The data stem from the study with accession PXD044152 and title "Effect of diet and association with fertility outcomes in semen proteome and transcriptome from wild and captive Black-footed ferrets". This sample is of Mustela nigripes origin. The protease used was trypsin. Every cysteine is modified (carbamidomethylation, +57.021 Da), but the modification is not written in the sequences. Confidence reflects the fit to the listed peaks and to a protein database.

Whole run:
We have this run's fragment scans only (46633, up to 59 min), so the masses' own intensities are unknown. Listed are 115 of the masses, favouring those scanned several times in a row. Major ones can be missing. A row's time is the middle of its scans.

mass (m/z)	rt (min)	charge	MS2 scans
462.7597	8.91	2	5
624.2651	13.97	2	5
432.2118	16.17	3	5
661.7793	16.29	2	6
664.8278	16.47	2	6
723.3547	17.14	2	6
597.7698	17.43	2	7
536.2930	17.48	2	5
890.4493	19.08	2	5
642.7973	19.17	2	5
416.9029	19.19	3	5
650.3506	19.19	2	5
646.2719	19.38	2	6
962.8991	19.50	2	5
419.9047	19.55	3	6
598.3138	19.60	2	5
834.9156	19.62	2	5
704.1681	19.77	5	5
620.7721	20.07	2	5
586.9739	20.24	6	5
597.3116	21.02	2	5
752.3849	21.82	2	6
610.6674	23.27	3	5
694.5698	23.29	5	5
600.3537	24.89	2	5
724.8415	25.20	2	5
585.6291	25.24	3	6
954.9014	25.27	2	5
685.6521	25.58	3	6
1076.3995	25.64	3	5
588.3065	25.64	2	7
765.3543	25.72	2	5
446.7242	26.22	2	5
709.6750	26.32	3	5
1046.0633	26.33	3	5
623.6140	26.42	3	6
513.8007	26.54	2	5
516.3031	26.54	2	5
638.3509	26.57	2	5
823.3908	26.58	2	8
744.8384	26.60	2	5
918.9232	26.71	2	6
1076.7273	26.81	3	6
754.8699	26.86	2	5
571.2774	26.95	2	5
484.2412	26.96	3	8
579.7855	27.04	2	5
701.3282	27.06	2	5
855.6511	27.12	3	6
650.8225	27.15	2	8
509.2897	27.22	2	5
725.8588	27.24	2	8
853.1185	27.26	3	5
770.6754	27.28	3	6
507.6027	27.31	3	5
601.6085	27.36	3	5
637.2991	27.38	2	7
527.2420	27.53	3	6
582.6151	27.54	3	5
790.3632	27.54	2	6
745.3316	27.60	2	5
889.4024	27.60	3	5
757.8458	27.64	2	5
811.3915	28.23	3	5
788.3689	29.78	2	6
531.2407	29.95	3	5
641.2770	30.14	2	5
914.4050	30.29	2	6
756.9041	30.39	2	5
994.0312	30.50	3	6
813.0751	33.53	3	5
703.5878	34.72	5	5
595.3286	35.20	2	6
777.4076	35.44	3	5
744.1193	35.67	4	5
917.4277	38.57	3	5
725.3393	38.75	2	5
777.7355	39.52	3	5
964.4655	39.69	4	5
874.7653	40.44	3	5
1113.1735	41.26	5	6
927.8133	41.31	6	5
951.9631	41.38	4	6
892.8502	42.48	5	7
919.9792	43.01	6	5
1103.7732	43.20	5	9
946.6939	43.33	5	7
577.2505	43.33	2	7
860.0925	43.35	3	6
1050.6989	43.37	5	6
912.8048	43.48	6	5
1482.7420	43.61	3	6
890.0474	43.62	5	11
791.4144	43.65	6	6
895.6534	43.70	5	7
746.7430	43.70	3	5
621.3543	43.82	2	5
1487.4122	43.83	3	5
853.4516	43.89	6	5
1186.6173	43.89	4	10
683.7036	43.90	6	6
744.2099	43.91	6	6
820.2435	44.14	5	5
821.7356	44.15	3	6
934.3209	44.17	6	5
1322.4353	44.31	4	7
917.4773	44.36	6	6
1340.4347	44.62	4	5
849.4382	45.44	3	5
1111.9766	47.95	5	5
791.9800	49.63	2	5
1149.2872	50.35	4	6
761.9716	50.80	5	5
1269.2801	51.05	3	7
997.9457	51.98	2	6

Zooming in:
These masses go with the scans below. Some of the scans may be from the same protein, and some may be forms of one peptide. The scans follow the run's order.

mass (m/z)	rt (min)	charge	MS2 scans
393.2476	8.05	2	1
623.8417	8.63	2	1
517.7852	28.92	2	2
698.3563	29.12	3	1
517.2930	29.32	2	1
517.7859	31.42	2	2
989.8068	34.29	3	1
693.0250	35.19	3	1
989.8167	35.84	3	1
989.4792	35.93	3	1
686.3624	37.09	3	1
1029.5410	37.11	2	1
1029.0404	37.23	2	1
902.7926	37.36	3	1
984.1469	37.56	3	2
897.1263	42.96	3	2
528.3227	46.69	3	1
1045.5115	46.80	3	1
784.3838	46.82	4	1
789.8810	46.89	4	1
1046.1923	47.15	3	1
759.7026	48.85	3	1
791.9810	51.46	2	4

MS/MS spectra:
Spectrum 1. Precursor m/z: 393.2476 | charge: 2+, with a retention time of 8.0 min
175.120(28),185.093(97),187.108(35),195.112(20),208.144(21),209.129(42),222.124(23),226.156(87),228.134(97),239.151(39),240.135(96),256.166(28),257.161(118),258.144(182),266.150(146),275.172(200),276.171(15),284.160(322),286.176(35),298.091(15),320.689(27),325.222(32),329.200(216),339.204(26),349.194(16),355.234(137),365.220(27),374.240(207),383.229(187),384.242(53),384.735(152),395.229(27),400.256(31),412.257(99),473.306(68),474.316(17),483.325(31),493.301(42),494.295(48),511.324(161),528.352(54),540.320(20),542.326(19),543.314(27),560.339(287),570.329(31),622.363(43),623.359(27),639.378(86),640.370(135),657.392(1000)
Peak identities:
m/z 185.09: int(PS)
m/z 187.11: int(SV)
m/z 208.14: b2-H2O
m/z 209.13: b2-NH3
m/z 226.16: b2
m/z 228.13: int(VQ)
m/z 256.17: b5^2+
m/z 257.16: y2-H2O
m/z 258.14: y2-NH3
m/z 266.15: int(PSV-H2O)
m/z 275.17: y2
m/z 284.16: int(PSV)
m/z 286.18: int(SVV)
m/z 320.69: y6-NH3^2+
m/z 329.20: y6^2+
m/z 374.24: y3
m/z 383.23: int(PSVV)
m/z 384.24: p-H2O^2+
m/z 384.74: p-NH3^2+
m/z 395.23: b4-NH3
m/z 412.26: b4
m/z 473.31: y4
m/z 494.30: b5-NH3
m/z 511.32: b5
m/z 542.33: y5-H2O
m/z 543.31: y5-NH3
m/z 560.34: y5
m/z 622.36: b6-NH3
m/z 639.38: b6
m/z 640.37: y6-NH3
m/z 657.39: y6
Proposed sequence: KPSVVQK - very strong, 99%
Protein: Glyceraldehyde-3-phosphate dehydrogenase (GAPDHS, A0A8U0RYL2, Mustela putorius)

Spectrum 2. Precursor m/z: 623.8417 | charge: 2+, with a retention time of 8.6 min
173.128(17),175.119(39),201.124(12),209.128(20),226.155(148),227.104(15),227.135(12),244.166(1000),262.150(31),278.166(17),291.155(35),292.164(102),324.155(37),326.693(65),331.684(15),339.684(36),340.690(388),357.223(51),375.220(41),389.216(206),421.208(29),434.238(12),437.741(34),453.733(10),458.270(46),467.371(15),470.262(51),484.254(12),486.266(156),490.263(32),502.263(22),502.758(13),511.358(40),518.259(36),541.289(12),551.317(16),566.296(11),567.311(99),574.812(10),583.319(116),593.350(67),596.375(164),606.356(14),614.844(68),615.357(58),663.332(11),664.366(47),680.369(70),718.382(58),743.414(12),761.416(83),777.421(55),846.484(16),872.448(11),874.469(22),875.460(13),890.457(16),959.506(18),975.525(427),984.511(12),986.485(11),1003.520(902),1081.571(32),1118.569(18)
Peak identities:
m/z 173.13: a2
m/z 201.12: b2
m/z 226.16: y2-H2O
m/z 227.10: int(EP)
m/z 227.14: y2-NH3
m/z 244.17: y2
m/z 292.16: b5^2+
m/z 324.16: int(EPP)
m/z 331.68: b6-H2O^2+
m/z 340.69: b6^2+
m/z 357.22: b3
m/z 389.22: b7^2+
m/z 421.21: int(EPPP)
m/z 437.74: b8^2+
m/z 458.27: a4
m/z 470.26: y4
m/z 484.25: int(TREP)
m/z 486.27: b4
m/z 502.26: b9^2+
m/z 518.26: int(PPPPE)
m/z 566.30: b5-NH3
m/z 567.31: y5
m/z 583.32: b5
m/z 614.84: p-H2O^2+
m/z 664.37: y6
m/z 680.37: b6
m/z 743.41: y7-H2O
m/z 761.42: y7
m/z 777.42: b7
m/z 846.48: a8
m/z 872.45: y8-H2O
m/z 874.47: b8
m/z 890.46: y8
m/z 975.53: a9
m/z 986.49: b9-NH3
m/z 1003.52: b9
Proposed sequence: VTREPPPPEPK - very strong, 99%
Protein: Glyceraldehyde-3-phosphate dehydrogenase (GAPDHS, A0A8U0RYL2, Mustela putorius)

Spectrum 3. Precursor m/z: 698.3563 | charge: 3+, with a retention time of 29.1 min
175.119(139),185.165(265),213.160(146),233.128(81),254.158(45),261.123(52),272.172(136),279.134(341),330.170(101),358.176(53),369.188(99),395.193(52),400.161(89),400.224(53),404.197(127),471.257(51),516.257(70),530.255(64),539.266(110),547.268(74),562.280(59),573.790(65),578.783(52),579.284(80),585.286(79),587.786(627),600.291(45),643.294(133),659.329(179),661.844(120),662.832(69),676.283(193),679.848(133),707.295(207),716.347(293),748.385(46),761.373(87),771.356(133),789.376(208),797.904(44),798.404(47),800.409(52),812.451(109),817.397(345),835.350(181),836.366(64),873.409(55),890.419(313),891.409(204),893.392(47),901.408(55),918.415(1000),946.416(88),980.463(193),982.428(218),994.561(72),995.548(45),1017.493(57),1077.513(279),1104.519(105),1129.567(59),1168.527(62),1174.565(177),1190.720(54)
Peak identities:
m/z 175.12: y1
m/z 185.17: a2
m/z 213.16: b2
m/z 272.17: y2
m/z 400.22: y3
m/z 471.26: int(VDKQ)
m/z 547.27: y4
m/z 643.29: y5-CH4SO
m/z 707.30: y5
m/z 771.36: y6-CH4SO
m/z 812.45: b7
m/z 835.35: y6
m/z 891.41: y14^2+
m/z 982.43: y7
m/z 994.56: b9-H2O
m/z 995.55: b9-NH3
m/z 1017.49: y8-CH4SO
m/z 1104.52: y9-CH4SO
m/z 1168.53: y9
Proposed sequence: LVVDKQEISVFQCM[Oxidation]QPR - very strong, 99%
Protein: Glyceraldehyde-3-phosphate dehydrogenase (GAPDHS, A0A8U0RYL2, Mustela putorius)

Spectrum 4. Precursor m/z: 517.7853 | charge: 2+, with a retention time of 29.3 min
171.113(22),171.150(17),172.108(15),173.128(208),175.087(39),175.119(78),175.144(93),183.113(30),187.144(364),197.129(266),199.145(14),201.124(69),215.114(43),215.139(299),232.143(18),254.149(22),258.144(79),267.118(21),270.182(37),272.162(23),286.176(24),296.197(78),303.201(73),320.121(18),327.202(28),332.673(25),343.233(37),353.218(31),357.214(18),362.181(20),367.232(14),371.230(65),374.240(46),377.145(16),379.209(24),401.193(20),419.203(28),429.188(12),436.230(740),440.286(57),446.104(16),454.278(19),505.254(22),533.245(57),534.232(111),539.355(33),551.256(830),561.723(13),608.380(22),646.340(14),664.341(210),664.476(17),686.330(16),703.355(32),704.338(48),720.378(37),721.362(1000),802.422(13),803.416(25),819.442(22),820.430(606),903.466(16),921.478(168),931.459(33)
Peak identities:
m/z 171.11: int(GI)
m/z 173.13: int(TV-CO)
m/z 175.12: y1
m/z 183.11: int(TV-H2O)
m/z 187.14: a2
m/z 197.13: b2-H2O
m/z 201.12: int(TV)
m/z 215.11: y2-NH3
m/z 215.14: b2
m/z 232.14: y2
m/z 258.14: int(TVG)
m/z 270.18: int(VGI)
m/z 296.20: b3-H2O
m/z 320.12: int(N[Deamidated]GF)
m/z 332.67: y6^2+
m/z 343.23: a4
m/z 353.22: b4-H2O
m/z 362.18: y3-NH3
m/z 371.23: b4
m/z 377.15: int(N[Deamidated]GFG)
m/z 379.21: y3
m/z 419.20: y4-NH3
m/z 436.23: y4
m/z 534.23: y5-NH3
m/z 551.26: y5
m/z 664.34: y6
m/z 704.34: y7-NH3
m/z 721.36: y7
m/z 820.43: y8
m/z 903.47: y9-H2O
m/z 921.48: y9
Proposed sequence: LTVGIN[Deamidated]GFGR - very strong, 99%
Protein: Glyceraldehyde-3-phosphate dehydrogenase (GAPDHS, A0A8U0RYL2, Mustela putorius)

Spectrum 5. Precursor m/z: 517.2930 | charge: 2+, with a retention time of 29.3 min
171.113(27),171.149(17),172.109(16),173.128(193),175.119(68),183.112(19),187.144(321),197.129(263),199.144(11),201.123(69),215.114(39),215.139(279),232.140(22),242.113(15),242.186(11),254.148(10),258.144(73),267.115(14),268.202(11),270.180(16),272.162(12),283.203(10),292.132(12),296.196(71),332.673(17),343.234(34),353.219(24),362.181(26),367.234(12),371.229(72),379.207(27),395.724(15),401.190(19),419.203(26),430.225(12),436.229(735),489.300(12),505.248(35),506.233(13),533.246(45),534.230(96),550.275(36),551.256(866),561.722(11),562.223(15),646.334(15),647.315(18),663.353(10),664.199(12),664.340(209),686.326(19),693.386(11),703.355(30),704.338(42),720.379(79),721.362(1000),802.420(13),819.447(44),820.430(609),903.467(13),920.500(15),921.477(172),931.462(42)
Relative to scan 4, this peptide measures about 0.98 Da lighter. The peaks in common include that scan's b2, b4, y1, y2, y3 and y4. Moved by the same mass: that scan's y5 to 550.28, y6 to 663.35, y7 to 720.38, y8 to 819.45, y9 to 920.50.
Peak identities:
m/z 175.12: y1
m/z 187.14: a2
m/z 197.13: b2-H2O
m/z 215.11: y2-NH3
m/z 215.14: b2
m/z 232.14: y2
m/z 258.14: int(TVG)
m/z 270.18: int(VGI)
m/z 296.20: b3-H2O
m/z 343.23: a4
m/z 353.22: b4-H2O
m/z 362.18: y3-NH3
m/z 371.23: b4
m/z 379.21: y3
m/z 419.20: y4-NH3
m/z 436.23: y4
m/z 533.25: y5-NH3
m/z 550.28: y5
m/z 646.33: y6-NH3
m/z 663.35: y6
m/z 703.36: y7-NH3
m/z 720.38: y7
m/z 802.42: y8-NH3
m/z 819.45: y8
m/z 903.47: y9-NH3
m/z 920.50: y9
Proposed sequence: LTVGINGFGR - very strong, 99%
Protein: Glyceraldehyde-3-phosphate dehydrogenase (GAPDHS, A0A8U0RYL2, Mustela putorius)

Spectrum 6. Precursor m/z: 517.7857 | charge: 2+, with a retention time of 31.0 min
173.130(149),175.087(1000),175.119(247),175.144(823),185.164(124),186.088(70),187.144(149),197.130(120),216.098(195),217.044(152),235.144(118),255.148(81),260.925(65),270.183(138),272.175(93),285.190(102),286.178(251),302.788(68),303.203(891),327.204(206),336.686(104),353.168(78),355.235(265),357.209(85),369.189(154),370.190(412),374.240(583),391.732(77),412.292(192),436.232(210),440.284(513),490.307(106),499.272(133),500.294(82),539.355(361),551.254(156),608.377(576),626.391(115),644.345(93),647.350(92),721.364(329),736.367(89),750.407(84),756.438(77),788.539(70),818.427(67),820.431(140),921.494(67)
Same precursor as scan 4, but 2 min later. The peaks in common include scan 4's y1, y4, y5, y7 and y8.
Peak identities:
m/z 175.12: y1
m/z 187.14: a2
m/z 197.13: b2-H2O
m/z 436.23: y4
m/z 551.25: y5
m/z 721.36: y7
m/z 820.43: y8
Proposed sequence: LTVGIN[Deamidated]GFGR - strong, 90%
Protein: Glyceraldehyde-3-phosphate dehydrogenase (GAPDHS, A0A8U0RYL2, Mustela putorius)

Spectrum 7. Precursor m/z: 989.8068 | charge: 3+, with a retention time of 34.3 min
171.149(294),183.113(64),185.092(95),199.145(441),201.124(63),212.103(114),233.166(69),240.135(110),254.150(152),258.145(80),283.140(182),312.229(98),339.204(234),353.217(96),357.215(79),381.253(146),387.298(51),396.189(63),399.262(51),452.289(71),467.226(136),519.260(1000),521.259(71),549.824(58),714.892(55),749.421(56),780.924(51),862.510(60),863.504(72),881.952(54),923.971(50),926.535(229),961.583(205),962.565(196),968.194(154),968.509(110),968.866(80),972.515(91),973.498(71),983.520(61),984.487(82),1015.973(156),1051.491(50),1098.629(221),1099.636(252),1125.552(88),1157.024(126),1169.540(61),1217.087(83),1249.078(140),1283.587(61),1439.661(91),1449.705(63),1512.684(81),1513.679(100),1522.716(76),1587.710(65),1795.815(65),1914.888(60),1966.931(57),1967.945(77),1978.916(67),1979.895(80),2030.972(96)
Peak identities:
m/z 171.15: a2
m/z 199.15: b2
m/z 283.14: int(PNA)
m/z 312.23: b3
m/z 381.25: b4-H2O
m/z 396.19: int(PSPN)
m/z 399.26: b4
m/z 452.29: b5-H2O
m/z 467.23: int(PSPNA)
m/z 519.26: y5
m/z 1015.97: y18^2+
m/z 1051.49: y19^2+
m/z 1157.02: y21^2+
m/z 1249.08: y23^2+
m/z 1439.66: y13
m/z 1966.93: y18-CH4SO
m/z 1967.95: y18-CH4SO iso1
Proposed sequence: VVISAPSPNAPTFVM[Oxidation]GVNEKDYDPGSMK picked at isotope +1 - strong, 85%
Protein: Glyceraldehyde-3-phosphate dehydrogenase (GAPDHS, A0A8U0RYL2, Mustela putorius)

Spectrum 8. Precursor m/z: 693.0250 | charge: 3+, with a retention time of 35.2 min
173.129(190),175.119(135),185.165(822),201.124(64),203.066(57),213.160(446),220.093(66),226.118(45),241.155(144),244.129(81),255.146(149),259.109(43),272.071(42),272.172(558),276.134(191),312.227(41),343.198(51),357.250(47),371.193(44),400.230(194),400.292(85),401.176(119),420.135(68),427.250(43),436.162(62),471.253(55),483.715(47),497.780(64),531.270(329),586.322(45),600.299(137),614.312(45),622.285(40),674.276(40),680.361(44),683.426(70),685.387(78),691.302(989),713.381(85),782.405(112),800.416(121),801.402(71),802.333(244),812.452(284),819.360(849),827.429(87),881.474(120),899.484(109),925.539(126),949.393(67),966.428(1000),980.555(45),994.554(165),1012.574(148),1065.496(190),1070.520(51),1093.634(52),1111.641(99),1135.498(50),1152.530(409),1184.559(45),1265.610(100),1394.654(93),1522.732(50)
Relative to scan 3, the neutral mass is about 15.99 Da lighter. Recurring here: that scan's b2, b7, y1, y2 and y3. Shifted by that mass: scan 3's y4 to 531.27, y5 to 691.30, y6 to 819.36, y7 to 966.43, y9 to 1152.53.
Peak identities:
m/z 173.13: int(IS-CO)
m/z 175.12: y1
m/z 185.17: a2
m/z 201.12: int(IS)
m/z 213.16: b2
m/z 226.12: int(QP)
m/z 244.13: int(DK)
m/z 255.15: y2-NH3
m/z 272.17: y2
m/z 276.13: int(FQ)
m/z 312.23: b3
m/z 343.20: int(VDK)
m/z 371.19: int(QEI)
m/z 400.23: y3
m/z 420.14: int(QCM)
m/z 436.16: int(FQC)
m/z 471.25: int(VDKQ)
m/z 483.72: y7^2+
m/z 497.78: b9-H2O^2+
m/z 531.27: y4
m/z 674.28: y5-NH3
m/z 691.30: y5
m/z 802.33: y6-NH3
m/z 812.45: b7
m/z 819.36: y6
m/z 925.54: b8
m/z 966.43: y7
m/z 994.55: b9-H2O
m/z 1012.57: b9
m/z 1065.50: y8
m/z 1093.63: b10-H2O
m/z 1111.64: b10
m/z 1135.50: y9-NH3
m/z 1152.53: y9
m/z 1265.61: y10
m/z 1394.65: y11
Proposed sequence: LVVDKQEISVFQCMQPR - very strong, 99%
Protein: Glyceraldehyde-3-phosphate dehydrogenase (GAPDHS, A0A8U0RYL2, Mustela putorius)

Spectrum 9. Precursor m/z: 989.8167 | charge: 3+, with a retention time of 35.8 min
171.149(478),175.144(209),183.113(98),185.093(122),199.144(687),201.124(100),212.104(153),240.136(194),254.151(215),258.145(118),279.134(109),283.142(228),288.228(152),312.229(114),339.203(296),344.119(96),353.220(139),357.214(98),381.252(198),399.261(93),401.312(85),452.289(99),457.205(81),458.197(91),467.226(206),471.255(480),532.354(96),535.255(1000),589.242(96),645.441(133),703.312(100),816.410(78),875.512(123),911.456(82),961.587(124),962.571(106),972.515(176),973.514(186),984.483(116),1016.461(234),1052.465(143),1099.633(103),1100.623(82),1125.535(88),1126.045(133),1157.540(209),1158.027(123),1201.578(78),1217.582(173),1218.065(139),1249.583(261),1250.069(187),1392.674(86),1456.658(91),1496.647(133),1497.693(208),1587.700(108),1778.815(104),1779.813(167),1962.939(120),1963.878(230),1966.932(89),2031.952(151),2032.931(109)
Peak identities:
m/z 171.15: a2
m/z 199.14: b2
m/z 283.14: int(PNA)
m/z 312.23: b3
m/z 381.25: b4-H2O
m/z 399.26: b4
m/z 452.29: b5-H2O
m/z 467.23: int(PSPNA)
m/z 471.26: y5-CH4SO
m/z 535.26: y5
m/z 1016.46: y18^2+
m/z 1157.54: y21^2+
m/z 1249.58: y23^2+
Proposed sequence: VVISAPSPNAPTFVMGVN[Deamidated]EKDYDPGSM[Oxidation]K - moderate, 75% / VVISAPSPNAPTFVMGVNEKDYDPGSM[Oxidation]K picked at isotope +1 - very weak, 5%
The 1 Da shift has two readings: isotope or deamidation.
Protein: Glyceraldehyde-3-phosphate dehydrogenase (GAPDHS, A0A8U0RYL2, Mustela putorius), if the peptide is right

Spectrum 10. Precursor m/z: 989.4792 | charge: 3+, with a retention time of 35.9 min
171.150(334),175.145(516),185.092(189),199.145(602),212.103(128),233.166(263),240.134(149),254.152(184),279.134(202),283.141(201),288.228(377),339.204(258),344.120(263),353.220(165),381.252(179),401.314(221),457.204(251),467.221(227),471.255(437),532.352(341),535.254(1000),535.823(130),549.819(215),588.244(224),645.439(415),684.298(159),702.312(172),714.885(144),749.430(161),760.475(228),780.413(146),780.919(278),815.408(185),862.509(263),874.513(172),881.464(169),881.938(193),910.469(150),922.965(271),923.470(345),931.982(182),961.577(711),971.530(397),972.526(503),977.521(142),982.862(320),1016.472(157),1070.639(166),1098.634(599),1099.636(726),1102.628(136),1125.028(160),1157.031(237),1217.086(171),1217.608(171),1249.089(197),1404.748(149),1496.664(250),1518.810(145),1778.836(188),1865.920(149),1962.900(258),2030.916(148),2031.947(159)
Peak identities:
m/z 171.15: a2
m/z 199.15: b2
m/z 381.25: b4-H2O
m/z 471.26: y5-CH4SO
m/z 535.25: y5
m/z 1125.03: y21-CH4SO^2+
m/z 1157.03: y21^2+
m/z 2030.92: y18
Proposed sequence: VVISAPSPNAPTFVMGVNEKDYDPGSM[Oxidation]K - weak, 60%
Protein: Glyceraldehyde-3-phosphate dehydrogenase (GAPDHS, A0A8U0RYL2, Mustela putorius), if the peptide is right

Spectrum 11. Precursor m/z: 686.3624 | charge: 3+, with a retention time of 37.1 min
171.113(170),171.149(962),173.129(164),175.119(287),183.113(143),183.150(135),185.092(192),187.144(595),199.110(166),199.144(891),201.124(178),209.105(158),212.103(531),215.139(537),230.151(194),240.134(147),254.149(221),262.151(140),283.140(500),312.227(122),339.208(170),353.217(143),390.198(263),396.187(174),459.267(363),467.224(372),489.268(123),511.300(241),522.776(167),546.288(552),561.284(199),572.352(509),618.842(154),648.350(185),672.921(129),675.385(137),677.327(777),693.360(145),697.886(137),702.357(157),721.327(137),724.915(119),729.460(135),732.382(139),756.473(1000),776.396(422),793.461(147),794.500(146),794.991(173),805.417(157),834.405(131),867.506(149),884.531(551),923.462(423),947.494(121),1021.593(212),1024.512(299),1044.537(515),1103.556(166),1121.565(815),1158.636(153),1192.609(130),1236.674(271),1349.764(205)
Peak identities:
m/z 171.15: a2
m/z 199.14: b2
m/z 283.14: int(PNA)
m/z 312.23: b3
m/z 390.20: y3
m/z 396.19: int(PSPN)
m/z 467.22: int(PSPNA)
m/z 489.27: y4
m/z 546.29: y5
m/z 561.28: y10^2+
m/z 677.33: y6
m/z 702.36: y13^2+
m/z 776.40: y7
m/z 923.46: y8
m/z 1024.51: y9
m/z 1103.56: y10-H2O
m/z 1121.57: y10
m/z 1192.61: y11
Proposed sequence: VVISAPSPNAPTFVMGVNEK - very strong, 99%
Protein: Glyceraldehyde-3-phosphate dehydrogenase (GAPDHS, A0A8U0RYL2, Mustela putorius)

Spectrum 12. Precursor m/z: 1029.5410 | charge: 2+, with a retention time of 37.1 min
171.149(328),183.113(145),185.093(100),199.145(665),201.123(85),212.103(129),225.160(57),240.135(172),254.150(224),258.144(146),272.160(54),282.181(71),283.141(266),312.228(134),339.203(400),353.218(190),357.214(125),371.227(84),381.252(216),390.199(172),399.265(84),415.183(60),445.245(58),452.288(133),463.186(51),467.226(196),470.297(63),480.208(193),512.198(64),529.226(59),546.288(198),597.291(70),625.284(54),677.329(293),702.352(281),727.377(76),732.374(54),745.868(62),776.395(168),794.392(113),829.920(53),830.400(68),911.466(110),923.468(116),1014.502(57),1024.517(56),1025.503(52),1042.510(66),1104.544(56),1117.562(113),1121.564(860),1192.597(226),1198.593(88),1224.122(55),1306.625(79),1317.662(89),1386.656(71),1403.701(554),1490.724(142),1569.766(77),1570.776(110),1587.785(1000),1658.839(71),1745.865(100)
Peak identities:
m/z 171.15: a2
m/z 183.11: int(IS-H2O)
m/z 185.09: int(PS)
m/z 199.15: b2
m/z 201.12: int(IS)
m/z 212.10: int(PN)
m/z 254.15: int(ISA-H2O)
m/z 258.14: y2-H2O
m/z 272.16: int(ISA)
m/z 283.14: int(PNA)
m/z 312.23: b3
m/z 371.23: int(VISA)
m/z 381.25: b4-H2O
m/z 390.20: y3
m/z 399.27: b4
m/z 445.25: int(PTFV)
m/z 452.29: b5-H2O
m/z 467.23: int(PSPNA)
m/z 470.30: b5
m/z 546.29: y5
m/z 677.33: y6
m/z 702.35: y13^2+
m/z 745.87: y14^2+
m/z 776.40: y7
m/z 794.39: y15^2+
m/z 829.92: y16^2+
m/z 923.47: y8
m/z 1024.52: y9
m/z 1104.54: y10-NH3
m/z 1121.56: y10
m/z 1192.60: y11
m/z 1386.66: y13-NH3
m/z 1403.70: y13
m/z 1490.72: y14
m/z 1569.77: y15-H2O
m/z 1570.78: y15-NH3
m/z 1587.79: y15
m/z 1658.84: y16
m/z 1745.87: y17
Proposed sequence: VVISAPSPNAPTFVMGVNEK picked at isotope +1 - very strong, 99%
Protein: Glyceraldehyde-3-phosphate dehydrogenase (GAPDHS, A0A8U0RYL2, Mustela putorius)

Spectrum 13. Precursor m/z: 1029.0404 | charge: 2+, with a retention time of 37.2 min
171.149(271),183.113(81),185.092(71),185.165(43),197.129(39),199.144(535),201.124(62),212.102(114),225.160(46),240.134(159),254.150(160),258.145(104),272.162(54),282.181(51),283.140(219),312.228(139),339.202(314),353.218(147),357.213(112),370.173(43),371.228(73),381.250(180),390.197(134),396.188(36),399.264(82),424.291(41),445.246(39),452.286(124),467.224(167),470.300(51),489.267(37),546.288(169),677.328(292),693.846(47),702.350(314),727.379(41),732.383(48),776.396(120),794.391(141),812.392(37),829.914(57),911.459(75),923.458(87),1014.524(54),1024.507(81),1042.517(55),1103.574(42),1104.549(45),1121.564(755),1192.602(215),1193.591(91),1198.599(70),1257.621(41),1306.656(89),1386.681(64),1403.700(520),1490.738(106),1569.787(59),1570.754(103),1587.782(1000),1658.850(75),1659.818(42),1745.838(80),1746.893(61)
The same neutral mass as scan 11, in a different charge state and at about the same time. Recurring here: scan 11's y5, y6, y7, y8, y9, y10, y11 and y13^2+.
Peak identities:
m/z 171.15: a2
m/z 183.11: int(IS-H2O)
m/z 185.09: int(PS)
m/z 199.14: b2
m/z 201.12: int(IS)
m/z 212.10: int(PN)
m/z 254.15: int(ISA-H2O)
m/z 258.15: y2-H2O
m/z 272.16: int(ISA)
m/z 283.14: int(PNA)
m/z 312.23: b3
m/z 370.17: int(SPNA)
m/z 371.23: int(VISA)
m/z 381.25: b4-H2O
m/z 390.20: y3
m/z 396.19: int(PSPN)
m/z 399.26: b4
m/z 445.25: int(PTFV)
m/z 452.29: b5-H2O
m/z 467.22: int(PSPNA)
m/z 470.30: b5
m/z 489.27: y4
m/z 546.29: y5
m/z 677.33: y6
m/z 693.85: y13-NH3^2+
m/z 702.35: y13^2+
m/z 776.40: y7
m/z 794.39: y15^2+
m/z 829.91: y16^2+
m/z 923.46: y8
m/z 1024.51: y9
m/z 1104.55: y10-NH3
m/z 1121.56: y10
m/z 1192.60: y11
m/z 1306.66: y12
m/z 1386.68: y13-NH3
m/z 1403.70: y13
m/z 1490.74: y14
m/z 1569.79: y15-H2O
m/z 1570.75: y15-NH3
m/z 1587.78: y15
m/z 1745.84: y17
Proposed sequence: VVISAPSPNAPTFVMGVNEK - very strong, 99%
Protein: Glyceraldehyde-3-phosphate dehydrogenase (GAPDHS, A0A8U0RYL2, Mustela putorius)

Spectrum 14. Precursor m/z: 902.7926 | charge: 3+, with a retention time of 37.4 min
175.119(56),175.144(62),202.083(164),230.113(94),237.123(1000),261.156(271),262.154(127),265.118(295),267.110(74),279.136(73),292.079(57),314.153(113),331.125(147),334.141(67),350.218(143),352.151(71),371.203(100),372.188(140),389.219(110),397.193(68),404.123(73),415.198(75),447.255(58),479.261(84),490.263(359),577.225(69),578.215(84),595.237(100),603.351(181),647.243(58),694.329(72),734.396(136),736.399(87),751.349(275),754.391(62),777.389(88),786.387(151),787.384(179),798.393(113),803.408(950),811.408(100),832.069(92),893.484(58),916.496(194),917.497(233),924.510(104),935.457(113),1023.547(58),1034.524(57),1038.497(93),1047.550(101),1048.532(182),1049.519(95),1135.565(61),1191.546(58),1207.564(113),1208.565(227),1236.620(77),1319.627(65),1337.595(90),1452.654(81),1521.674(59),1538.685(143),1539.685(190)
Peak identities:
m/z 350.22: b3
m/z 447.26: y4
m/z 479.26: b4
m/z 754.39: b6
m/z 777.39: y14^2+
m/z 798.39: y7
m/z 811.41: b7
m/z 935.46: y8
m/z 1023.55: b9
m/z 1034.52: y9
m/z 1135.57: y10
m/z 1236.62: y11
Proposed sequence: VIHEQFGIVEGLM[Oxidation]TTVHSYTATQK picked at isotope +1 - strong, 90%
Protein: Glyceraldehyde-3-phosphate dehydrogenase (GAPDHS, A0A8U0RYL2, Mustela putorius)

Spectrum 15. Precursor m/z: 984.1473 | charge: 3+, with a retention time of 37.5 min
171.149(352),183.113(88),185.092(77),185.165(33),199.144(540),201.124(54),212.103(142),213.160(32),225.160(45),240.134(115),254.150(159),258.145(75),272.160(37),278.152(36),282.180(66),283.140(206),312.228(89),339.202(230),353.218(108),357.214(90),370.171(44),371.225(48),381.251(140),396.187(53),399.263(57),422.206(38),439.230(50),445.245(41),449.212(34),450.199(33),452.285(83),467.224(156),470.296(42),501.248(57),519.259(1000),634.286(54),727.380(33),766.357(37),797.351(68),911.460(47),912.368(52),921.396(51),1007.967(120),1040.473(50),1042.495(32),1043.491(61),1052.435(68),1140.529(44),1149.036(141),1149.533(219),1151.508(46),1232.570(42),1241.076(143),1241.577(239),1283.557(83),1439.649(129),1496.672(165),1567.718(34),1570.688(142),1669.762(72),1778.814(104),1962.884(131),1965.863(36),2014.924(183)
Against scan 13, the neutral mass is about 893.35 Da heavier. Shared peaks include scan 13's b2, b3, b4 and b5. Moved by the same mass: scan 13's y3 to 1283.56 (y11 here), y5 to 1439.65 (y13 here), y6 to 1570.69 (y14 here), y7 to 1669.76 (y15 here), y10 to 2014.92 (y18 here).
Peak identities:
m/z 171.15: a2
m/z 183.11: int(IS-H2O)
m/z 185.09: int(PS)
m/z 185.17: int(VI-CO)
m/z 199.14: b2
m/z 201.12: int(IS)
m/z 212.10: int(PN)
m/z 213.16: int(VI)
m/z 240.13: int(EK-H2O)
m/z 254.15: int(ISA-H2O)
m/z 258.15: int(EK)
m/z 272.16: int(ISA)
m/z 278.15: y2
m/z 283.14: int(PNA)
m/z 312.23: b3
m/z 370.17: int(SPNA)
m/z 381.25: b4-H2O
m/z 396.19: int(PSPN)
m/z 399.26: b4
m/z 422.21: y4
m/z 445.25: int(PTFV)
m/z 452.29: b5-H2O
m/z 467.22: int(PSPNA)
m/z 470.30: b5
m/z 501.25: y5-H2O
m/z 519.26: y5
m/z 634.29: y6
m/z 797.35: y7
m/z 1007.97: y18^2+
m/z 1040.47: y9
m/z 1043.49: y19^2+
m/z 1140.53: y21-NH3^2+
m/z 1149.04: y21^2+
m/z 1149.53: y21^2+ iso1
m/z 1151.51: y10-H2O
m/z 1232.57: y23-NH3^2+
m/z 1241.08: y23^2+
m/z 1241.58: y23^2+ iso1
m/z 1283.56: y11
m/z 1439.65: y13
m/z 1570.69: y14
m/z 1669.76: y15
m/z 2014.92: y18
Proposed sequence: VVISAPSPNAPTFVMGVNEKDYDPGSMK - very strong, 99%
Protein: Glyceraldehyde-3-phosphate dehydrogenase (GAPDHS, A0A8U0RYL2, Mustela putorius)

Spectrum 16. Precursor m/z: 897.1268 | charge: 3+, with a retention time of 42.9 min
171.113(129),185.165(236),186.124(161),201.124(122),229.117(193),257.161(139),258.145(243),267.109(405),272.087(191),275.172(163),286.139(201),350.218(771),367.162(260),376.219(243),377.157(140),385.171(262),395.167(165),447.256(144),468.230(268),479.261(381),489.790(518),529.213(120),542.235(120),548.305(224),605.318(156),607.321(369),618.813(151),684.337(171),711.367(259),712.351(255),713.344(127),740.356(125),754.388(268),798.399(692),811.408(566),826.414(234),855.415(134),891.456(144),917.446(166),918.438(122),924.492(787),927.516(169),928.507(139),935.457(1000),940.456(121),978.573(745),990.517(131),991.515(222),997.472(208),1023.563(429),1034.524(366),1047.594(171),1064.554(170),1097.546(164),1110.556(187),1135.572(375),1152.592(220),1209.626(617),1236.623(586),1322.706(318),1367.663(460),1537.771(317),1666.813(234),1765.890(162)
Peak identities:
m/z 171.11: int(GI)
m/z 185.17: a2
m/z 201.12: int(TV)
m/z 229.12: int(VE)
m/z 257.16: y2-H2O
m/z 258.15: y2-NH3
m/z 267.11: int(HE)
m/z 275.17: y2
m/z 286.14: int(VEG)
m/z 350.22: b3
m/z 376.22: y3
m/z 377.16: int(HEQ-H2O)
m/z 395.17: int(HEQ)
m/z 447.26: y4
m/z 468.23: y8^2+
m/z 479.26: b4
m/z 542.24: int(HEQF)
m/z 548.31: y5
m/z 605.32: b11^2+
m/z 607.32: b5
m/z 618.81: y11^2+
m/z 684.34: y12^2+
m/z 711.37: y6
m/z 754.39: b6
m/z 798.40: y7
m/z 811.41: b7
m/z 826.41: y22^3+
m/z 891.46: p-NH3^3+
m/z 917.45: y8-H2O
m/z 918.44: y8-NH3
m/z 924.49: b8
m/z 935.46: y8
m/z 1023.56: b9
m/z 1034.52: y9
m/z 1097.55: y20-NH3^2+
m/z 1135.57: y10
m/z 1209.63: b11
m/z 1236.62: y11
m/z 1322.71: b12
m/z 1367.66: y12
m/z 1537.77: y14
m/z 1666.81: y15
m/z 1765.89: y16
Proposed sequence: VIHEQFGIVEGLMTTVHSYTATQK - very strong, 99%
Protein: Glyceraldehyde-3-phosphate dehydrogenase (GAPDHS, A0A8U0RYL2, Mustela putorius)

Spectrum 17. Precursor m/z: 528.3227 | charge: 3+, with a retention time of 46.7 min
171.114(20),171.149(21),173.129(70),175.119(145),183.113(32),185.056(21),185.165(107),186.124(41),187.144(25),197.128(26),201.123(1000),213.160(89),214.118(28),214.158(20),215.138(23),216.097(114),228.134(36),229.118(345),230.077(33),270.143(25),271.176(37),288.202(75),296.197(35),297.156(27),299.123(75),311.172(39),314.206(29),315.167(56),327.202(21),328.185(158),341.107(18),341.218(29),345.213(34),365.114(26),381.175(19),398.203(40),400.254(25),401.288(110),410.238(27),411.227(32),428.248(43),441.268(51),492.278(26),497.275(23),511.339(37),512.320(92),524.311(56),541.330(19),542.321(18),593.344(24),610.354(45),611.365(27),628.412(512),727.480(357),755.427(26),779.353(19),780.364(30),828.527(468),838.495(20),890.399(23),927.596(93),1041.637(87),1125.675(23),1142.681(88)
Peak identities:
m/z 175.12: y1
m/z 185.17: int(IV-CO)
m/z 186.12: int(NV-CO)
m/z 187.14: int(LT-CO)
m/z 197.13: int(LT-H2O)
m/z 201.12: a2
m/z 213.16: int(IV)
m/z 214.12: int(NV)
m/z 215.14: int(LT)
m/z 216.10: int(TN)
m/z 228.13: int(VQ)
m/z 229.12: b2
m/z 271.18: y2-NH3
m/z 288.20: y2
m/z 296.20: int(VLT-H2O)
m/z 297.16: int(TNV-H2O)
m/z 314.21: int(VLT)
m/z 315.17: int(TNV)
m/z 327.20: int(VVQ)
m/z 328.19: b3
m/z 341.22: int(VQL)
m/z 401.29: y3
m/z 428.25: int(VLTN)
m/z 441.27: b4
m/z 512.32: y4-NH3
m/z 524.31: b5-H2O
m/z 542.32: b5
m/z 628.41: y5
m/z 727.48: y6
m/z 755.43: b7
m/z 828.53: y7
m/z 927.60: y8
m/z 1041.64: y9
m/z 1142.68: y10
Proposed sequence: DIVLTNVTVVQLLR - very strong, 99%
Protein: Glyceraldehyde-3-phosphate dehydrogenase (GAPDHS, A0A8U0RYL2, Mustela putorius)

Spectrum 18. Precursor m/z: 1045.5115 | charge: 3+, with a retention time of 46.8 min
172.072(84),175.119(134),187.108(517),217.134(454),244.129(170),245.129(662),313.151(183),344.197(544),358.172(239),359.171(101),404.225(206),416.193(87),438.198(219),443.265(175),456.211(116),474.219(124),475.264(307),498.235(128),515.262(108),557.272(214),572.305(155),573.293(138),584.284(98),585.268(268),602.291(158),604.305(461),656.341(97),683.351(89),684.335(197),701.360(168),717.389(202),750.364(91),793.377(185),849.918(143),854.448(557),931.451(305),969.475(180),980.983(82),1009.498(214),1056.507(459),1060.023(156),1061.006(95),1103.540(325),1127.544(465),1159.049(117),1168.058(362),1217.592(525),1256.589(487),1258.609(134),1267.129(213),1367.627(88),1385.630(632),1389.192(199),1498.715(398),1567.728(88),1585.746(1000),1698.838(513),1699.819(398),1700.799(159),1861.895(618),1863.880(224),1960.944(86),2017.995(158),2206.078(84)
Peak identities:
m/z 172.07: int(GN)
m/z 175.12: y1
m/z 187.11: b2
m/z 217.13: int(PF-CO)
m/z 244.13: b3
m/z 245.13: int(PF)
m/z 344.20: int(PFV)
m/z 358.17: b4
m/z 359.17: int(NPF)
m/z 404.23: y4
m/z 416.19: int(GNPF)
m/z 438.20: b5-NH3
m/z 443.27: int(PFVV)
m/z 475.26: y5
m/z 572.31: int(PFVVE)
m/z 584.28: b6-H2O
m/z 585.27: b6-NH3
m/z 602.29: b6
m/z 604.31: y6
m/z 683.35: b7-H2O
m/z 684.34: b7-NH3
m/z 701.36: b7
m/z 717.39: y7
m/z 793.38: y15^2+
m/z 849.92: y16^2+
m/z 854.45: y8
m/z 931.45: y17^2+
m/z 969.48: y9
m/z 980.98: y18^2+
m/z 1009.50: y19^2+
m/z 1056.51: y10
m/z 1060.02: y20^2+
m/z 1103.54: y21^2+
m/z 1127.54: y11
m/z 1159.05: y22-H2O^2+
m/z 1168.06: y22^2+
m/z 1217.59: y23^2+
m/z 1256.59: y12
m/z 1258.61: y24-NH3^2+
m/z 1267.13: y24^2+
m/z 1367.63: y13-H2O
m/z 1385.63: y13
m/z 1389.19: y26^2+
m/z 1498.72: y14
m/z 1567.73: y15-H2O
m/z 1585.75: y15
m/z 1698.84: y16
m/z 1861.90: y17
m/z 2018.00: y19
m/z 2206.08: y21
Proposed sequence: SVGNPFVVESTGVYLSLEEASDHIEAGATR - very strong, 99%
Protein: Glyceraldehyde-3-phosphate dehydrogenase (GAPDHS, A0A8U0RYL2, Mustela putorius)

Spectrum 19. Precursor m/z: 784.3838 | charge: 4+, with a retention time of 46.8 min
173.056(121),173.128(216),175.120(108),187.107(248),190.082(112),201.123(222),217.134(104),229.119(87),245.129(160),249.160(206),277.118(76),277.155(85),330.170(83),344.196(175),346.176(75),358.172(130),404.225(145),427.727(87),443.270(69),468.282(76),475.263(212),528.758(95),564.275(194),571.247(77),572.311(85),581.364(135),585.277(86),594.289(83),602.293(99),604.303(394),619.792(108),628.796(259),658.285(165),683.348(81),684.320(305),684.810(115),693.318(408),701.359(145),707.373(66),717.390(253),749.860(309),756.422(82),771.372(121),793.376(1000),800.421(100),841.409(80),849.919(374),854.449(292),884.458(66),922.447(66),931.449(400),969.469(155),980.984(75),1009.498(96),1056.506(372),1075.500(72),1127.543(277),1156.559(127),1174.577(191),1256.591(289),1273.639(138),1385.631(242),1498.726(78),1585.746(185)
Same neutral mass as scan 18, in a different charge state and at about the same time. The peaks in common include scan 18's y12, y13, y15, y15^2+, y16^2+, y17^2+, y18^2+ and y19^2+.
Peak identities:
m/z 173.13: int(LS-CO)
m/z 175.12: y1
m/z 187.11: b2
m/z 201.12: int(LS)
m/z 217.13: int(PF-CO)
m/z 229.12: int(VE)
m/z 245.13: int(PF)
m/z 249.16: int(YL-CO)
m/z 277.16: int(YL)
m/z 344.20: int(PFV)
m/z 358.17: b4
m/z 404.23: y4
m/z 427.73: y8^2+
m/z 475.26: y5
m/z 528.76: y10^2+
m/z 564.28: y11^2+
m/z 572.31: int(PFVVE)
m/z 602.29: b6
m/z 604.30: y6
m/z 619.79: y12-H2O^2+
m/z 628.80: y12^2+
m/z 683.35: b7-H2O
m/z 684.81: y13-NH3^2+
m/z 693.32: y13^2+
m/z 701.36: b7
m/z 717.39: y7
m/z 749.86: y14^2+
m/z 793.38: y15^2+
m/z 841.41: y16-NH3^2+
m/z 849.92: y16^2+
m/z 854.45: y8
m/z 922.45: y17-H2O^2+
m/z 931.45: y17^2+
m/z 969.47: y9
m/z 980.98: y18^2+
m/z 1009.50: y19^2+
m/z 1056.51: y10
m/z 1127.54: y11
m/z 1156.56: b12-H2O
m/z 1174.58: b12
m/z 1256.59: y12
m/z 1273.64: b13
m/z 1385.63: y13
m/z 1585.75: y15
Proposed sequence: SVGNPFVVESTGVYLSLEEASDHIEAGATR - very strong, 99%
Protein: Glyceraldehyde-3-phosphate dehydrogenase (GAPDHS, A0A8U0RYL2, Mustela putorius)

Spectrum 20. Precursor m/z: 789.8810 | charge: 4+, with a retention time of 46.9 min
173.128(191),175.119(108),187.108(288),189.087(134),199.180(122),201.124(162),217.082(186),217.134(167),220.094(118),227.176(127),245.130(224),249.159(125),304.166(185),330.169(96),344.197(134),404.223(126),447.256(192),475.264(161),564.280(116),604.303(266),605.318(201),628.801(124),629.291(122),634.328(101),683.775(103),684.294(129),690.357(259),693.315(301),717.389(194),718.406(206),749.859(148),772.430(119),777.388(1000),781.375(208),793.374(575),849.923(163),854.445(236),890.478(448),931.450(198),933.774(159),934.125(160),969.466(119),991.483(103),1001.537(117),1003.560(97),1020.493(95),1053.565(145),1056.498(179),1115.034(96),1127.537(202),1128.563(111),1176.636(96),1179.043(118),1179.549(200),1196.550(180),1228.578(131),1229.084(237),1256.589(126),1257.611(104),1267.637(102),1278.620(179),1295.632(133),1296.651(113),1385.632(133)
Compared with scan 18, the neutral mass is about 21.98 Da heavier. Shared peaks include scan 18's y9, y10, y11, y12, y13, y15^2+, y16^2+ and y17^2+. Moved by the same mass, divided by the ion's charge: scan 18's y22^2+ to 1179.04, y23^2+ to 1228.58.
Peak identities:
m/z 173.13: int(LS-CO)
m/z 175.12: y1
m/z 187.11: b2
m/z 189.09: int(ST)
m/z 201.12: int(LS)
m/z 217.13: int(PF-CO)
m/z 245.13: int(PF)
m/z 344.20: int(PFV)
m/z 404.22: y4
m/z 475.26: y5
m/z 564.28: y11^2+
m/z 604.30: y6
m/z 628.80: y12^2+
m/z 693.32: y13^2+
m/z 717.39: y7
m/z 749.86: y14^2+
m/z 793.37: y15^2+
m/z 849.92: y16^2+
m/z 854.45: y8
m/z 931.45: y17^2+
m/z 933.77: y26^3+
m/z 969.47: y9
m/z 1020.49: b10-H2O
m/z 1056.50: y10
m/z 1127.54: y11
m/z 1179.04: y22^2+
m/z 1179.55: b12-NH3
m/z 1196.55: b12
m/z 1228.58: y23^2+
m/z 1229.08: y23^2+ iso1
m/z 1256.59: y12
m/z 1295.63: b13
m/z 1385.63: y13
Proposed sequence: SVGNPFVVESTGVYLSLEEASDHIEAGATR, carrying a sodium ion in place of a proton (+21.982 Da) at an undetermined site - strong, 90%
Protein: Glyceraldehyde-3-phosphate dehydrogenase (GAPDHS, A0A8U0RYL2, Mustela putorius)

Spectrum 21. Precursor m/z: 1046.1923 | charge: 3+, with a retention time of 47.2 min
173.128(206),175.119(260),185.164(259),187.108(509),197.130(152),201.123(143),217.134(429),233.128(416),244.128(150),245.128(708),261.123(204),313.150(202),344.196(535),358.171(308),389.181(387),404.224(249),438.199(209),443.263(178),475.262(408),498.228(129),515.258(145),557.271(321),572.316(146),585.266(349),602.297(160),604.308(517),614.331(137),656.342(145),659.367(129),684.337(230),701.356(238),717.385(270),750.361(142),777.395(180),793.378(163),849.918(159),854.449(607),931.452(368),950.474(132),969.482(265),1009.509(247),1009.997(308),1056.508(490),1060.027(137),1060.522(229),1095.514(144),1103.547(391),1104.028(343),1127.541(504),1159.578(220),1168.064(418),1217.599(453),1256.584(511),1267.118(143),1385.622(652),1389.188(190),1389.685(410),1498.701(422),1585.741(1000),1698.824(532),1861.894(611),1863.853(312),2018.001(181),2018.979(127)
Peak identities:
m/z 173.13: int(LS-CO)
m/z 175.12: y1
m/z 187.11: b2
m/z 201.12: int(LS)
m/z 217.13: int(PF-CO)
m/z 244.13: b3
m/z 245.13: int(PF)
m/z 344.20: int(PFV)
m/z 358.17: b4
m/z 404.22: y4
m/z 438.20: b5-NH3
m/z 443.26: int(PFVV)
m/z 475.26: y5
m/z 585.27: b6-NH3
m/z 602.30: b6
m/z 604.31: y6
m/z 684.34: b7-NH3
m/z 701.36: b7
m/z 717.39: y7
m/z 793.38: y15^2+
m/z 849.92: y16^2+
m/z 854.45: y8
m/z 931.45: y17^2+
m/z 969.48: y9
m/z 1009.51: y19^2+
m/z 1056.51: y10
m/z 1060.03: y20^2+
m/z 1060.52: y20^2+ iso1
m/z 1103.55: y21^2+
m/z 1127.54: y11
m/z 1168.06: y22^2+
m/z 1217.60: y23^2+
m/z 1256.58: y12
m/z 1267.12: y24^2+
m/z 1385.62: y13
m/z 1389.19: y26^2+
m/z 1389.69: y26^2+ iso1
m/z 1498.70: y14
m/z 1585.74: y15
m/z 1698.82: y16
m/z 1861.89: y17
m/z 2018.00: y19
Proposed sequence: SVGNPFVVESTGVYLSLEEASDHIEAGATR picked at isotope +2 - strong, 90%
Protein: Glyceraldehyde-3-phosphate dehydrogenase (GAPDHS, A0A8U0RYL2, Mustela putorius)

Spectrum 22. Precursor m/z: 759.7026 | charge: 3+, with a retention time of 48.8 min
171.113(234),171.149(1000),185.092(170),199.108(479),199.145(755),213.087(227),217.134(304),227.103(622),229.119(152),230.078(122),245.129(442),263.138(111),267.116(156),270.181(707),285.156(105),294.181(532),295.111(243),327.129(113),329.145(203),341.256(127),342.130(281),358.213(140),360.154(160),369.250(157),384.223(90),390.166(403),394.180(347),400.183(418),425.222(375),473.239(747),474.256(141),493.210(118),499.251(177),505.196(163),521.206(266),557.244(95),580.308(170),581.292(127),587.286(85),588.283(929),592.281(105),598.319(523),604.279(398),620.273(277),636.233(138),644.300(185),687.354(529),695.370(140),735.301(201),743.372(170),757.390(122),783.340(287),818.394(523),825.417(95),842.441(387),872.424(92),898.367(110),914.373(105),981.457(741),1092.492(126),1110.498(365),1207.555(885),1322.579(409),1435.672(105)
Peak identities:
m/z 171.11: int(VA)
m/z 171.15: a2
m/z 185.09: int(DP-CO)
m/z 199.11: int(PE-CO)
m/z 199.15: b2
m/z 213.09: int(DP)
m/z 217.13: int(PF-CO)
m/z 227.10: int(PE)
m/z 229.12: int(ID)
m/z 230.08: int(ND)
m/z 245.13: int(PF)
m/z 263.14: int(VY)
m/z 267.12: int(YM-CO)
m/z 270.18: b3
m/z 285.16: int(AVN)
m/z 294.18: y2
m/z 295.11: int(YM)
m/z 327.13: int(NDP)
m/z 329.15: int(VND)
m/z 341.26: a4
m/z 342.13: int(DPE)
m/z 358.21: int(PFI)
m/z 360.15: int(DPF)
m/z 369.25: b4
m/z 384.22: int(VAVN)
m/z 390.17: int(PEY)
m/z 394.18: int(YMV)
m/z 400.18: int(AVND)
m/z 425.22: y3
m/z 473.24: int(DPFI)
m/z 505.20: int(DPEY)
m/z 521.21: int(PEYM)
m/z 557.24: int(YMVY)
m/z 580.31: b6-H2O
m/z 581.29: b6-NH3
m/z 588.28: y4
m/z 598.32: b6
m/z 604.28: y9^2+
m/z 620.27: int(PEYMV)
m/z 687.35: y5
m/z 695.37: b7
m/z 783.34: int(PEYMVY)
m/z 818.39: y6
m/z 825.42: b8-NH3
m/z 842.44: b8
m/z 981.46: y7
m/z 1092.49: y8-H2O
m/z 1110.50: y8
m/z 1207.56: y9
m/z 1322.58: y10
m/z 1435.67: y11
Proposed sequence: VVAVNDPFIDPEYMVYMFK - very strong, 99%
Protein: Glyceraldehyde-3-phosphate dehydrogenase (GAPDHS, A0A8U0RYL2, Mustela putorius)

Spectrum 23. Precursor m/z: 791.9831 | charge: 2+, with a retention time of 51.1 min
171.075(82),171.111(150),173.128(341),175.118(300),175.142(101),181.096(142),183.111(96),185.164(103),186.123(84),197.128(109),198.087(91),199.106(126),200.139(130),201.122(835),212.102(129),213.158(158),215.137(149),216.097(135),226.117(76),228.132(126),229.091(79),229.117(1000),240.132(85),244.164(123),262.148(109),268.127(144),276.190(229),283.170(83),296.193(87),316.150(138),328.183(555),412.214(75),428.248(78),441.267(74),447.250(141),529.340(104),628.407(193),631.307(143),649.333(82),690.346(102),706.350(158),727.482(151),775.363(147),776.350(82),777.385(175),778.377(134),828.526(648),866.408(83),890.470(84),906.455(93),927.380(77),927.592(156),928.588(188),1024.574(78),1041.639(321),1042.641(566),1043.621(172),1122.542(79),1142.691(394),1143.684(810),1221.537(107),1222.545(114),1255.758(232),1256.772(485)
Same neutral mass as scan 17, in a different charge state, but 4 min later. Shared peaks include that scan's b4, y1, y5, y6, y7, y8, y9 and y10.
Peak identities:
m/z 175.12: y1
m/z 201.12: a2
m/z 229.12: b2
m/z 328.18: b3
m/z 428.25: int(VLTN)
m/z 441.27: b4
m/z 529.34: y4
m/z 628.41: y5
m/z 727.48: y6
m/z 828.53: y7
m/z 927.59: y8
m/z 1041.64: y9
m/z 1142.69: y10
m/z 1255.76: y11
Proposed sequence: DIVLTNVTVVQLLR - very strong, 99%
Protein: Glyceraldehyde-3-phosphate dehydrogenase (GAPDHS, A0A8U0RYL2, Mustela putorius)

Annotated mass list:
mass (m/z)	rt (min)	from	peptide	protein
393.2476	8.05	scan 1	KPSVVQK	GAPDHS
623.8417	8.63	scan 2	VTREPPPPEPK	GAPDHS
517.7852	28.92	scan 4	LTVGIN[Deamidated]GFGR	GAPDHS
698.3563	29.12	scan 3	LVVDKQEISVFQCM[Oxidation]QPR	GAPDHS
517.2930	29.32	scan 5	LTVGINGFGR	GAPDHS
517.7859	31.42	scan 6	LTVGIN[Deamidated]GFGR	GAPDHS
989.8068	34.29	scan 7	VVISAPSPNAPTFVM[Oxidation]GVNEKDYDPGSMK picked at isotope +1	GAPDHS
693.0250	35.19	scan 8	LVVDKQEISVFQCMQPR	GAPDHS
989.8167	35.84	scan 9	VVISAPSPNAPTFVMGVN[Deamidated]EKDYDPGSM[Oxidation]K (uncertain)	GAPDHS, if the peptide is right
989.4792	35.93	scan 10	VVISAPSPNAPTFVMGVNEKDYDPGSM[Oxidation]K (uncertain)	GAPDHS, if the peptide is right
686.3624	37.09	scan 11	VVISAPSPNAPTFVMGVNEK	GAPDHS
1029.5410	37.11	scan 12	VVISAPSPNAPTFVMGVNEK picked at isotope +1	GAPDHS
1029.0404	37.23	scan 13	VVISAPSPNAPTFVMGVNEK	GAPDHS
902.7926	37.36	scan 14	VIHEQFGIVEGLM[Oxidation]TTVHSYTATQK picked at isotope +1	GAPDHS
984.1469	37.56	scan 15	VVISAPSPNAPTFVMGVNEKDYDPGSMK	GAPDHS
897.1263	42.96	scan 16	VIHEQFGIVEGLMTTVHSYTATQK	GAPDHS
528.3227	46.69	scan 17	DIVLTNVTVVQLLR	GAPDHS
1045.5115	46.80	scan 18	SVGNPFVVESTGVYLSLEEASDHIEAGATR	GAPDHS
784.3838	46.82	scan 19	SVGNPFVVESTGVYLSLEEASDHIEAGATR	GAPDHS
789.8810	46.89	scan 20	SVGNPFVVESTGVYLSLEEASDHIEAGATR with a sodium ion in place of a proton (+21.982 Da) (unlocalised)	GAPDHS
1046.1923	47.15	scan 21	SVGNPFVVESTGVYLSLEEASDHIEAGATR picked at isotope +2	GAPDHS
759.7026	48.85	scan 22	VVAVNDPFIDPEYMVYMFK	GAPDHS
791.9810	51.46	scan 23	DIVLTNVTVVQLLR	GAPDHS

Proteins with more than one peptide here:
- Scans 1, 2, 3, 4, 5, 6, 7, 8, 11, 12, 13, 14, 15, 16, 17, 18, 19, 20, 21, 22 and 23: 10 peptides of Glyceraldehyde-3-phosphate dehydrogenase (GAPDHS, A0A8U0RYL2, Mustela putorius). These scans cover residues 5-18, 23-33, 68-84, 100-118, 137-153, 159-216 and 234-257 of its 407 residues. Scans 9 and 10 may belong here too.